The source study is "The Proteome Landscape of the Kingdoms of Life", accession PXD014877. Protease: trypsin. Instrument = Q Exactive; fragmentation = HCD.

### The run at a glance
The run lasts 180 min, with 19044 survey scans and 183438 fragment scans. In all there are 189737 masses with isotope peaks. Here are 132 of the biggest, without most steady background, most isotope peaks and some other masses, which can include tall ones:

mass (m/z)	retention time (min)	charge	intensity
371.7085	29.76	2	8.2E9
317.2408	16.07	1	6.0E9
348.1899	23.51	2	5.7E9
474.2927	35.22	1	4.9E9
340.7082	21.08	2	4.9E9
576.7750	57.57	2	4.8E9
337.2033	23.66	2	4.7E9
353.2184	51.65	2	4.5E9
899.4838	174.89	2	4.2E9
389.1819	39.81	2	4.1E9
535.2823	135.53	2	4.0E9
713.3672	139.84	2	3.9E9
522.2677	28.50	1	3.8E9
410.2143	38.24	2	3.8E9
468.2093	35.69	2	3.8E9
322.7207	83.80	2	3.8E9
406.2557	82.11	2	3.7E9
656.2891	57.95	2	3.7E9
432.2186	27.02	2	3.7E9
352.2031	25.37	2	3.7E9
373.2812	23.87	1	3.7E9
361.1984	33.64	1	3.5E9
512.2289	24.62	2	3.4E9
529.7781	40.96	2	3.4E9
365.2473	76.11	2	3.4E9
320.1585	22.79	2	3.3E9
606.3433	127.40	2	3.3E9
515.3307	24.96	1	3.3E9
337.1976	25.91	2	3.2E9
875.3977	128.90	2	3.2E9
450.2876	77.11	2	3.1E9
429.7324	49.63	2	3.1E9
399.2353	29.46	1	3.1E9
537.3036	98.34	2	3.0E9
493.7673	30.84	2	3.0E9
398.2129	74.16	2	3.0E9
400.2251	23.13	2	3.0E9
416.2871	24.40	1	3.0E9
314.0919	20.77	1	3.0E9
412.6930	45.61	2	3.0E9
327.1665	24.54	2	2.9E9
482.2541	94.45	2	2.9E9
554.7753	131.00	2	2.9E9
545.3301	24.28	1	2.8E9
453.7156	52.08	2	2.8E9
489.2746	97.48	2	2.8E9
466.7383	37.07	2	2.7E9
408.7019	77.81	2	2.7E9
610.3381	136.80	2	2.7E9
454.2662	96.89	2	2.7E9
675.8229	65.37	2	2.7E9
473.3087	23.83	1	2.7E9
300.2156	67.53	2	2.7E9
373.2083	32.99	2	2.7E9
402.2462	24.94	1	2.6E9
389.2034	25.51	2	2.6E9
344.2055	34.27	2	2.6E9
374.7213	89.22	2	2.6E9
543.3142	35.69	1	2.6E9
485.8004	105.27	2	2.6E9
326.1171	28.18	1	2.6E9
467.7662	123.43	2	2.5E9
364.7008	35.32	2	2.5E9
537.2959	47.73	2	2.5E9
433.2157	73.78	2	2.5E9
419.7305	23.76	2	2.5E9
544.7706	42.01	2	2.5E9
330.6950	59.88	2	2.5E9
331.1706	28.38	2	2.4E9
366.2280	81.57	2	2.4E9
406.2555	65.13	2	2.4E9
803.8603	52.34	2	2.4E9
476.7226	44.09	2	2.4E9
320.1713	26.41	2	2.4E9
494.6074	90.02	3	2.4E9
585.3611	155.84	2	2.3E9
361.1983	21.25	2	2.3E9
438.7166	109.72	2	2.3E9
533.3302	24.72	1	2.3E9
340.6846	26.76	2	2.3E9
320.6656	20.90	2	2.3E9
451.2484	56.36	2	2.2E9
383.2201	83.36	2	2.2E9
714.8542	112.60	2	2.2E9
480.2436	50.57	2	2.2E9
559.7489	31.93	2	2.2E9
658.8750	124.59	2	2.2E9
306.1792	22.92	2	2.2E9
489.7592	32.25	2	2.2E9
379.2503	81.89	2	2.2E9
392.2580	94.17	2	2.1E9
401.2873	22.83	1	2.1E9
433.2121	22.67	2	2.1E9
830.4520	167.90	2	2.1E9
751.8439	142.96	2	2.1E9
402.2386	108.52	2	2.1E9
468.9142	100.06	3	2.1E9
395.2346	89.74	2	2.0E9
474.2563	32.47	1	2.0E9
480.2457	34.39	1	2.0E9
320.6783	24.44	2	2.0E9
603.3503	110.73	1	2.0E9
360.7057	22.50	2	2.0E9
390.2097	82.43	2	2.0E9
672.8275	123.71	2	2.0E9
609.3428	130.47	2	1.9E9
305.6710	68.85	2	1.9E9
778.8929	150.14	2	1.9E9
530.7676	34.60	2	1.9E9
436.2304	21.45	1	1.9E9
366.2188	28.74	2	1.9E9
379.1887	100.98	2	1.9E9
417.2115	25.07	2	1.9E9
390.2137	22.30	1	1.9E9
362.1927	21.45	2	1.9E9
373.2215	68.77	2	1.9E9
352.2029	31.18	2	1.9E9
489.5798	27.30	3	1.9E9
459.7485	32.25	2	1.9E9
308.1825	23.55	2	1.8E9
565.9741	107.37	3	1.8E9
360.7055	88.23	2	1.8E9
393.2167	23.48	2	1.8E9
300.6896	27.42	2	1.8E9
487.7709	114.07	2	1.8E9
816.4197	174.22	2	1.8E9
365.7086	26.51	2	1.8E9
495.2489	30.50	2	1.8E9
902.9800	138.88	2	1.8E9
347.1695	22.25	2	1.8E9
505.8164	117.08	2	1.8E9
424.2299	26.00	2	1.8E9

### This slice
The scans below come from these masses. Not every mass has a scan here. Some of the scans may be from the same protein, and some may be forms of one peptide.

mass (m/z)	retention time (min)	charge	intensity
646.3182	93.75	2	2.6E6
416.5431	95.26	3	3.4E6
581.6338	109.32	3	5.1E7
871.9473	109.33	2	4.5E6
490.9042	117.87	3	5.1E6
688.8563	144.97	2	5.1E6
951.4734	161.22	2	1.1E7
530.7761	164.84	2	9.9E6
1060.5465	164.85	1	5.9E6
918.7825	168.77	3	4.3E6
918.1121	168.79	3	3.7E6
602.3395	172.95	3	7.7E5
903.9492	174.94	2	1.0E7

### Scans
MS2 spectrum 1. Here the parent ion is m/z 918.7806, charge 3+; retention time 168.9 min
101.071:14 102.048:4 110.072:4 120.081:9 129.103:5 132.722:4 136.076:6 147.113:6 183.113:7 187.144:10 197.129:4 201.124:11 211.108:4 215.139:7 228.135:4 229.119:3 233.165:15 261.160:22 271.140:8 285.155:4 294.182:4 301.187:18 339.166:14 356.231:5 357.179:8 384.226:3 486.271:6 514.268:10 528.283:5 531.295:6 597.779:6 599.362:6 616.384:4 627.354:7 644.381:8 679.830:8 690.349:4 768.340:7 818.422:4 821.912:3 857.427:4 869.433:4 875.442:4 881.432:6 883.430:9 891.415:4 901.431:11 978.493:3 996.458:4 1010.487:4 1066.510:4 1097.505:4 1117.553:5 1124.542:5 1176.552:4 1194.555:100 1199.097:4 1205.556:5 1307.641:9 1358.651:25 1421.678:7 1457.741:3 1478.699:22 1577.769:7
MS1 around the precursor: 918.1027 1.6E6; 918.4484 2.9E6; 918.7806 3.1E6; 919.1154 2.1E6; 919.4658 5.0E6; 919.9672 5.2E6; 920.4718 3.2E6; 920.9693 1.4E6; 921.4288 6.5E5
Call: EVQYTLEM(+15.99)ITAVPHNESAWNYLK at M+2 90%
From: Protein farnesyltransferase/geranylgeranyltransferase type-1 subunit alpha (FNTA, A0A8V0YNE3)
Annotated peaks: 101.07 is imm. Q | 110.07 is imm. H | 129.10 is y1-18 | 136.08 is imm. Y | 147.11 is y1 | 201.12 is a2 | 211.11 is b2-18 | 229.12 is b2 | 339.17 is b3-18 | 357.18 is b3 | 679.83 is y11(2+) | 1010.49 is y8 | 1124.54 is y9 | 1358.65 is y11

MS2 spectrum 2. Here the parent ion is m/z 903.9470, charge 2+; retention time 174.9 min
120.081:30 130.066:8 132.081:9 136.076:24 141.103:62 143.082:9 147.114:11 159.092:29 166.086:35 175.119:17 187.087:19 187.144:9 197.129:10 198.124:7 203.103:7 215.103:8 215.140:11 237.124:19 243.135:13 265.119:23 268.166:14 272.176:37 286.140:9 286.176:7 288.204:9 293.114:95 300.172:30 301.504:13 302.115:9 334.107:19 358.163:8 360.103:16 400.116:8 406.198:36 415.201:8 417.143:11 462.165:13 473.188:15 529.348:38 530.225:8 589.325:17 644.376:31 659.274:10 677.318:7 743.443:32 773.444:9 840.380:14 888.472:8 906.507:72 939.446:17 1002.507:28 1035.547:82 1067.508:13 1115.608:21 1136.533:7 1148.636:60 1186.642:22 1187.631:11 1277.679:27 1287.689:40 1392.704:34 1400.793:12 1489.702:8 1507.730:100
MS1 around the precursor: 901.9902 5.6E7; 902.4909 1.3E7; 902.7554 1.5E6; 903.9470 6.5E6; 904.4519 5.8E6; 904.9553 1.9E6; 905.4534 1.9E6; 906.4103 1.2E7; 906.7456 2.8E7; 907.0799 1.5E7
Call: LWDDELEYVDQLLR 99%
From: Protein farnesyltransferase/geranylgeranyltransferase type-1 subunit alpha (FNTA, A0A8V0YNE3)
Annotated peaks: 136.08 is imm. Y | 159.09 is imm. W | 175.12 is y1 | 215.10 is VD internal | 215.14 is EL-28 internal | 243.14 is EL internal | 265.12 is EY-28 internal | 272.18 is a2 | 288.20 is y2 | 293.11 is EY internal | 300.17 is b2 | 302.12 is WD internal | 358.16 is DEL internal | 360.10 is DDE internal | 406.20 is LEY internal | 415.20 is b3 | 417.14 is WDD internal | 473.19 is DDEL internal | 529.35 is y4 | 530.23 is b4 | 644.38 is y5 | 659.27 is b5 | 743.44 is y6 | 906.51 is y7 | 1035.55 is y8 | 1148.64 is y9 | 1277.68 is y10 | 1392.70 is y11 | 1507.73 is y12

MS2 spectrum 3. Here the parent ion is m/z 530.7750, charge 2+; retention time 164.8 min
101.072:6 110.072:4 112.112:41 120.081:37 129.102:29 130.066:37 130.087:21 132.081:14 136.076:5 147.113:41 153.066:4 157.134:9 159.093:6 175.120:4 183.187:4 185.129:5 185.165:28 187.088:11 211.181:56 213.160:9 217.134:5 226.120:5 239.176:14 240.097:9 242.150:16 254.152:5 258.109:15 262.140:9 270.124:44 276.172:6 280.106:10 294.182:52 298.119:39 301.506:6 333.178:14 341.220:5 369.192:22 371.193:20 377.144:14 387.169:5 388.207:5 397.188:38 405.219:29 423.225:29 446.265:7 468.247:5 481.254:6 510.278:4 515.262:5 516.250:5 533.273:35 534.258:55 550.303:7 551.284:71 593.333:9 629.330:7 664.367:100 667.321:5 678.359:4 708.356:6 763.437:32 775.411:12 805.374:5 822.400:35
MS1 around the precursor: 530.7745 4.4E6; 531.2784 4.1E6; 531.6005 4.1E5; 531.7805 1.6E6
Call: (-17.03)-QWVIQEFK 99%
From: Protein farnesyltransferase/geranylgeranyltransferase type-1 subunit alpha (FNTA, A0A8V0YNE3)
Annotated peaks: 101.07 is imm. Q | 120.08 is imm. F | 129.10 is y1-18 | 130.09 is y1-17 | 147.11 is y1 | 159.09 is imm. W | 185.17 is VI-28 internal | 213.16 is VI internal | 240.10 is QE-18 internal | 242.15 is IQ internal | 258.11 is QE internal | 270.12 is a2 | 276.17 is y2-18 | 280.11 is b2-18 | 294.18 is y2 | 298.12 is b2 | 341.22 is VIQ internal | 369.19 is a3 | 371.19 is IQE internal | 397.19 is b3 | 405.22 is y3-18 | 423.23 is y3 | 510.28 is b4 | 533.27 is y4-18 | 534.26 is y4-17 | 551.28 is y4 | 664.37 is y5 | 763.44 is y6
Probable second peptide in the scan: GPVYVGELPQDFLR (3+), giving 175.12 is y1 | 254.15 is b3 | 550.30 is y4 | 678.36 is y5 | 775.41 is y6

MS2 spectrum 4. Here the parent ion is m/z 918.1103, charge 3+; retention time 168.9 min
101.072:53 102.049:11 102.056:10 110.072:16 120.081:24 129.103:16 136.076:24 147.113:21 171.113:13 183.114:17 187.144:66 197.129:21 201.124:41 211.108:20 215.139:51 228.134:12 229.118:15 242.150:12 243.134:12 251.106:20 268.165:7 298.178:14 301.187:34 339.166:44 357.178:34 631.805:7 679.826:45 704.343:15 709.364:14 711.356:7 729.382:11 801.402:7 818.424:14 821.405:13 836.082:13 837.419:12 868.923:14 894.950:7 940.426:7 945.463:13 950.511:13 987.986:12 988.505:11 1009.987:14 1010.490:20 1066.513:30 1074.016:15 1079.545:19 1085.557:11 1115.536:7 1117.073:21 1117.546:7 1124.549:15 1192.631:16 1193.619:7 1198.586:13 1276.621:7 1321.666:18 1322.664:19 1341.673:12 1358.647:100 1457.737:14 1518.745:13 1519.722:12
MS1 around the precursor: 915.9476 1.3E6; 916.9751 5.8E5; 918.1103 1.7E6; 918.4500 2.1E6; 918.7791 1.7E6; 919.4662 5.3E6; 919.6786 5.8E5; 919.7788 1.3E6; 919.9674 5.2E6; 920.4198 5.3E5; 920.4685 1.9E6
Call: EVQYTLEM(+15.99)ITAVPHNESAWNYLK 99%
From: Protein farnesyltransferase/geranylgeranyltransferase type-1 subunit alpha (FNTA, A0A8V0YNE3)
Annotated peaks: 101.07 is imm. Q | 102.06 is a1 | 110.07 is imm. H | 129.10 is y1-18 | 136.08 is imm. Y | 147.11 is y1 | 171.11 is AV internal | 197.13 is VP internal | 201.12 is a2 | 211.11 is b2-18 | 228.13 is VQ internal | 229.12 is b2 | 243.13 is LE internal | 268.17 is AVP internal | 339.17 is b3-18 | 357.18 is b3 | 679.83 is y11(2+) | 945.46 is y16(2+) | 1009.99 is y17(2+) | 1010.49 is y8 | 1066.51 is y18(2+) | 1117.07 is y19(2+) | 1124.55 is y9 | 1198.59 is y20(2+) | 1358.65 is y11 | 1457.74 is y12
Probable second peptide in the scan: TLQGLEIELQSQLSM(+15.99)K (2+), giving 215.14 is b2 | 837.42 is y7 | 1079.55 is y9 | 1192.63 is y10 | 1321.67 is y11

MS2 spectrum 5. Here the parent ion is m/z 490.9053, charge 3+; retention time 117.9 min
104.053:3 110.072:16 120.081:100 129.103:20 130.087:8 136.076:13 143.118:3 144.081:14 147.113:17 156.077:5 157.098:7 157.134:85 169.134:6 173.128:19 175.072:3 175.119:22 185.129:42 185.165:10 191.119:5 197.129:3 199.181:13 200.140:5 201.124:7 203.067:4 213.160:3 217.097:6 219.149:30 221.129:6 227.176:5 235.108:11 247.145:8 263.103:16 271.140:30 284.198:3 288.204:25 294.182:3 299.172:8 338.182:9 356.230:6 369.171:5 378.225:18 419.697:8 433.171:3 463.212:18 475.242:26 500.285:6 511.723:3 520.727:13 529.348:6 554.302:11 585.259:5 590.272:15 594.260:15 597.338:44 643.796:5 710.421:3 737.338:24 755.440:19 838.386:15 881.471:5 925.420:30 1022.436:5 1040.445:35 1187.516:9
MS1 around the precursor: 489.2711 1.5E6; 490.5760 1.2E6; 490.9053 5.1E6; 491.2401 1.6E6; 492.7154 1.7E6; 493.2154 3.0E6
Call: ALVFDSTFDHYR 99%
From: GTP binding elongation factor GUF1 (GUF1, A0A8V0YLX8)
Annotated peaks: 110.07 is imm. H | 120.08 is imm. F | 136.08 is imm. Y | 157.13 is a2 | 175.07 is DS-28 internal | 175.12 is y1 | 185.13 is b2 | 185.17 is LV-28 internal | 203.07 is DS internal | 213.16 is LV internal | 219.15 is VF-28 internal | 235.11 is FD-28 internal | 247.15 is VF internal | 263.10 is FD internal | 284.20 is b3 | 338.18 is y2 | 369.17 is y5(2+) | 419.70 is y6(2+) | 463.21 is y7(2+) | 475.24 is y3 | 511.72 is y8-18(2+) | 520.73 is y8(2+) | 585.26 is y9-18(2+) | 590.27 is y4 | 594.26 is y9(2+) | 643.80 is y10(2+) | 737.34 is y5 | 838.39 is y6 | 925.42 is y7 | 1022.44 is y8-18 | 1040.45 is y8 | 1187.52 is y9

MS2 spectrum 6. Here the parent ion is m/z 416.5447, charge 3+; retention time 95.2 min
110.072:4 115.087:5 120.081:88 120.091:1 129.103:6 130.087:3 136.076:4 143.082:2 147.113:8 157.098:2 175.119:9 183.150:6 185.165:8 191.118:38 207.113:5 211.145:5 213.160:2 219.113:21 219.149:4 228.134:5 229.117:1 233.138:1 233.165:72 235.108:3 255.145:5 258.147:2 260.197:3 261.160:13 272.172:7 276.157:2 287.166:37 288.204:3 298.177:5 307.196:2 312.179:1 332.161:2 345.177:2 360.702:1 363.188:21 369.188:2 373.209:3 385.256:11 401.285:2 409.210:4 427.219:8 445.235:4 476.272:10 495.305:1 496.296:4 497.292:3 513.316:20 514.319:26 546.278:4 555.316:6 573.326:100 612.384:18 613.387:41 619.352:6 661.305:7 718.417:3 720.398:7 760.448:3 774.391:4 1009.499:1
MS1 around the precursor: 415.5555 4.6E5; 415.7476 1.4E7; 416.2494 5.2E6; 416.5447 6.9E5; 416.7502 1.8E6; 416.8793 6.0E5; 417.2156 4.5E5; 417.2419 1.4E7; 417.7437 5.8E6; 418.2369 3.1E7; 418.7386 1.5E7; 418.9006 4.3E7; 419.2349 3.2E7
Call: AAPSFLN(+0.98)SFHR 45%
From: URB2 ribosome biogenesis homolog (URB2, A0A8V0Y6N4), if the peptide is right
Annotated peaks: 110.07 is imm. H | 115.09 is a2 | 120.08 is imm. F | 143.08 is b2 | 175.12 is y1 | 312.18 is y2 | 369.19 is y9(3+) | 546.28 is y4 | 661.31 is y5 | 774.39 is y6

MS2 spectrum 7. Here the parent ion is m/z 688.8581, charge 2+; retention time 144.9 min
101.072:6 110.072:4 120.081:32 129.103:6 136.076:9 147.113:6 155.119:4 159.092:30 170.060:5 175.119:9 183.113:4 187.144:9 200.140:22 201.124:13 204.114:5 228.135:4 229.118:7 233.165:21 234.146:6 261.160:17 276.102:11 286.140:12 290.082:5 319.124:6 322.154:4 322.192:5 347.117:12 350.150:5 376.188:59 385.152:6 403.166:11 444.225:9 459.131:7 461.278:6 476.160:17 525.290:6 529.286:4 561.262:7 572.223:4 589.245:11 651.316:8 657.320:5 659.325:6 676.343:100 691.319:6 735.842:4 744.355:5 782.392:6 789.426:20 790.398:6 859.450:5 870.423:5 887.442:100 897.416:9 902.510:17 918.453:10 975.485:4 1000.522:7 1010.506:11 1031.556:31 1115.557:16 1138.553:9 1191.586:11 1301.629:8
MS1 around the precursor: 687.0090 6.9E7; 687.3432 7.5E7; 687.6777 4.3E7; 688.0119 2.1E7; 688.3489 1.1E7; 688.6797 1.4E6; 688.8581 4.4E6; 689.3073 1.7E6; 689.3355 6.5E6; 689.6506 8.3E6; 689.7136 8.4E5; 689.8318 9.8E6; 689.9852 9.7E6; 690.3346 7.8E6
Call: LFDIPVNEC(+57.02)IR at M+1 99%
From: GTP binding elongation factor GUF1 (GUF1, A0A8V0YLX8)
Annotated peaks: 120.08 is imm. F | 175.12 is y1 | 233.17 is a2 | 261.16 is b2 | 376.19 is b3 | 385.15 is EC(+57.02)I-18 internal | 403.17 is EC(+57.02)I internal | 444.23 is y7(2+) | 691.32 is y5 | 870.42 is y7-17 | 887.44 is y7 | 1000.52 is y8 | 1115.56 is y9

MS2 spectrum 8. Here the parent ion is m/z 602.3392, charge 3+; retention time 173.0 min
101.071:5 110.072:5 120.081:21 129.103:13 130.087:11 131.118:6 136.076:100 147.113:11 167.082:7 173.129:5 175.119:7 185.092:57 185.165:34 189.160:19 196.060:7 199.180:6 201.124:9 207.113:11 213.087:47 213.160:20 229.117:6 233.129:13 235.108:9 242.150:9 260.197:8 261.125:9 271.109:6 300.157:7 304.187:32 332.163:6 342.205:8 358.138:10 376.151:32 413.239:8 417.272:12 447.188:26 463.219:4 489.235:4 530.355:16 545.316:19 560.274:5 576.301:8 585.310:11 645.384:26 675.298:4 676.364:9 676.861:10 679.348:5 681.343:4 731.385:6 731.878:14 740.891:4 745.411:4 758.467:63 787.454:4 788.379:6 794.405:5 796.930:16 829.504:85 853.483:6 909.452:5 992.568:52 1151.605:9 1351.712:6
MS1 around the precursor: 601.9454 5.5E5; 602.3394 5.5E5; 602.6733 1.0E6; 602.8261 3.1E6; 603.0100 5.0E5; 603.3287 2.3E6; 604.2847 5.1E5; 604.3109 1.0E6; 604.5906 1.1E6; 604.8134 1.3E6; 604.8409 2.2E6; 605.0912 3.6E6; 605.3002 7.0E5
Call: VLLQSLGK(+57.02)DLYEELK 75%
From: Protein farnesyltransferase/geranylgeranyltransferase type-1 subunit alpha (FNTA, A0A8V0YNE3), if the peptide is right
Annotated peaks: 101.07 is imm. Q | 129.10 is y1-18 | 130.09 is y1-17 | 136.08 is imm. Y | 147.11 is y1 | 185.17 is a2 | 213.16 is b2 | 260.20 is y2 | 576.30 is y9(2+) | 676.36 is y11(2+) | 676.86 is y11(2+) isotope | 681.34 is y5 | 731.39 is y12-18(2+) | 731.88 is y12-17(2+) | 796.93 is y13(2+) | 853.48 is y14(2+) | 909.45 is y7 | 1151.61 is y9 | 1351.71 is y11

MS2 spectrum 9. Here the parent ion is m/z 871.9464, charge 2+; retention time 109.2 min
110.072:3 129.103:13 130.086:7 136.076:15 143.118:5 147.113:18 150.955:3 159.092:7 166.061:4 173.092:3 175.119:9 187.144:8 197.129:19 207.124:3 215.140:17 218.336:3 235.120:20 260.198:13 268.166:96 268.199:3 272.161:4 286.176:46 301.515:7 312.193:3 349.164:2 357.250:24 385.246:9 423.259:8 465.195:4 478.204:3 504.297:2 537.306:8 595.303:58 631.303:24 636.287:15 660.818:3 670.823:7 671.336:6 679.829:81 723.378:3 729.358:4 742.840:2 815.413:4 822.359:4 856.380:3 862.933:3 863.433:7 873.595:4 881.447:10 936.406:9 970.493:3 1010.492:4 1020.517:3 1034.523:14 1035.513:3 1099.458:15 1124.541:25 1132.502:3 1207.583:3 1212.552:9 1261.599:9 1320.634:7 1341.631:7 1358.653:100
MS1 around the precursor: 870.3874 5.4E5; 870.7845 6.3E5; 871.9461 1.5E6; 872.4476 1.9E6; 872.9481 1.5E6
Relative to scan 4, the neutral mass is about 1009.43 Da lighter. Shared peaks include that scan's y1, y8, y9, y11 and y11(2+).
Call: ITAVPHNESAWNYLK 99%
From: Protein farnesyltransferase/geranylgeranyltransferase type-1 subunit alpha (FNTA, A0A8V0YNE3)
Annotated peaks: 110.07 is imm. H | 129.10 is y1-18 | 130.09 is y1-17 | 136.08 is imm. Y | 147.11 is y1 | 159.09 is imm. W | 173.09 is TA internal | 187.14 is a2 | 197.13 is b2-18 | 207.12 is PH-28 internal | 215.14 is b2 | 235.12 is PH internal | 260.20 is y2 | 268.17 is b3-18 | 272.16 is TAV internal | 286.18 is b3 | 349.16 is PHN internal | 357.25 is a4 | 385.25 is b4 | 423.26 is y3 | 478.20 is PHNE internal | 537.31 is y4 | 631.30 is y10(2+) | 660.82 is b12(2+) | 670.82 is y11-18(2+) | 679.83 is y11(2+) | 723.38 is y5 | 729.36 is y12(2+) | 815.41 is y14(2+) | 862.93 is prec-18(2+) | 863.43 is prec-17(2+) | 881.45 is y7 | 1010.49 is y8 | 1020.52 is b10 | 1124.54 is y9 | 1261.60 is y10 | 1320.63 is b12 | 1341.63 is y11-17 | 1358.65 is y11

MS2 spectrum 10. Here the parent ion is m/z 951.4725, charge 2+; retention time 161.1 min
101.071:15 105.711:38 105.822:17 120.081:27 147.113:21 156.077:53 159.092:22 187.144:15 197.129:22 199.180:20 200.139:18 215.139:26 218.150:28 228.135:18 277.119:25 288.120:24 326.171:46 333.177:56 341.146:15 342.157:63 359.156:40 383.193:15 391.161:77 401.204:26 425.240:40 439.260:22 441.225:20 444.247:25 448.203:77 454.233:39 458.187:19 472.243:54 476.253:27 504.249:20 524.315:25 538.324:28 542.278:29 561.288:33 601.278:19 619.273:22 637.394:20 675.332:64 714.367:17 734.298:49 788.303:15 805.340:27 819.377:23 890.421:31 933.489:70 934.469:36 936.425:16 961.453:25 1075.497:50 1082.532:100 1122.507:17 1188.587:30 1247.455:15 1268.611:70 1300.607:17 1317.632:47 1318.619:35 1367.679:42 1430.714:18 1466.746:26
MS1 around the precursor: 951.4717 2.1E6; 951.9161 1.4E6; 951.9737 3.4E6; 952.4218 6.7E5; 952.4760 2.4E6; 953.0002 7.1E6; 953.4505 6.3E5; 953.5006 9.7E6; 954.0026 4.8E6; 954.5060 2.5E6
Call: LTADAIELNAANYTVWH 99%
From: Protein farnesyltransferase/geranylgeranyltransferase type-1 subunit alpha (FNTA, A0A8V0YNE3)
Annotated peaks: 156.08 is y1 | 159.09 is imm. W | 187.14 is a2 | 197.13 is b2-18 | 215.14 is b2 | 288.12 is TAD internal | 342.16 is y2 | 359.16 is TADA internal | 383.19 is b4-18 | 401.20 is b4 | 441.23 is y3 | 444.25 is a5 | 454.23 is b5-18 | 472.24 is b5 | 542.28 is y4 | 714.37 is b7 | 819.38 is y6 | 890.42 is y7 | 961.45 is y8 | 1075.50 is y9 | 1188.59 is y10 | 1300.61 is y11-17 | 1317.63 is y11 | 1430.71 is y12

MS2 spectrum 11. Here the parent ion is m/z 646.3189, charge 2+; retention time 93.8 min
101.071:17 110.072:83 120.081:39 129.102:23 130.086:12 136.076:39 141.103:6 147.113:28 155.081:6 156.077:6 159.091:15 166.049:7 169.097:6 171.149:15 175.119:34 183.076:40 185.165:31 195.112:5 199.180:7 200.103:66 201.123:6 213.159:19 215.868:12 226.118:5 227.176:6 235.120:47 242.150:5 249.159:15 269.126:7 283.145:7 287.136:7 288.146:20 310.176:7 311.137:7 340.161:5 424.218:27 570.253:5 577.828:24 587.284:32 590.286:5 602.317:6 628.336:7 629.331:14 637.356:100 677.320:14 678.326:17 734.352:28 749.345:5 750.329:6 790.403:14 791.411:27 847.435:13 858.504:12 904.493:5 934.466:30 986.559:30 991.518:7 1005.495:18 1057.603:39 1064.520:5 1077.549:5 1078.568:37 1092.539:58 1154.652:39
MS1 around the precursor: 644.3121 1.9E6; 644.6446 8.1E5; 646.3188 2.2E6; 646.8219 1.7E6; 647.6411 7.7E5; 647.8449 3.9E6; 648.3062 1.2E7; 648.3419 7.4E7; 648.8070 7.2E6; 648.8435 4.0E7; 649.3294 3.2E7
Call: AQSASLFYNYK 99%
From: GTP binding elongation factor GUF1 (GUF1, A0A8V0YLX8)
Annotated peaks: 101.07 is imm. Q | 120.08 is imm. F | 129.10 is y1-18 | 130.09 is y1-17 | 136.08 is imm. Y | 147.11 is y1 | 183.08 is b2-17 | 200.10 is b2 | 269.13 is b3-18 | 287.14 is b3 | 310.18 is y2 | 340.16 is b4-18 | 424.22 is y3 | 570.25 is y4-17 | 587.28 is y4 | 734.35 is y5 | 847.44 is y6 | 934.47 is y7 | 1005.50 is y8 | 1092.54 is y9

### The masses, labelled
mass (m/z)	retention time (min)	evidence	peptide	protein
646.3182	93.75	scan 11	AQSASLFYNYK	GUF1
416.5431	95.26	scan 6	AAPSFLN(+0.98)SFHR (only a guess)	URB2, if the peptide is right
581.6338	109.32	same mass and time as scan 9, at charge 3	ITAVPHNESAWNYLK	FNTA
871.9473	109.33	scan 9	ITAVPHNESAWNYLK	FNTA
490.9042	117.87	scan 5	ALVFDSTFDHYR	GUF1
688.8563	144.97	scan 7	LFDIPVNEC(+57.02)IR at M+1	GUF1
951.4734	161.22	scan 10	LTADAIELNAANYTVWH	FNTA
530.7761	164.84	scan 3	(-17.03)-QWVIQEFK	FNTA
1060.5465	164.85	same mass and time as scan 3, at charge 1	(-17.03)-QWVIQEFK	FNTA
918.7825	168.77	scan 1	EVQYTLEM(+15.99)ITAVPHNESAWNYLK at M+2	FNTA
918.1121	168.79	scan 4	EVQYTLEM(+15.99)ITAVPHNESAWNYLK	FNTA
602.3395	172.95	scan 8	VLLQSLGK(+57.02)DLYEELK (uncertain)	FNTA, if the peptide is right
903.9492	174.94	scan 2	LWDDELEYVDQLLR	FNTA

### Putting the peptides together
- Scans 1, 2, 3, 4, 9 and 10: 5 peptides of Protein farnesyltransferase/geranylgeranyltransferase type-1 subunit alpha (FNTA, A0A8V0YNE3). These scans cover residues 163-179, 251-272 and 303-325 of its 425 residues. Scan 8 may belong here too.
- Scans 5, 7 and 11: 3 peptides of GTP binding elongation factor GUF1 (GUF1, A0A8V0YLX8). These scans cover residues 111-121, 204-214 and 247-258 of its 660 residues.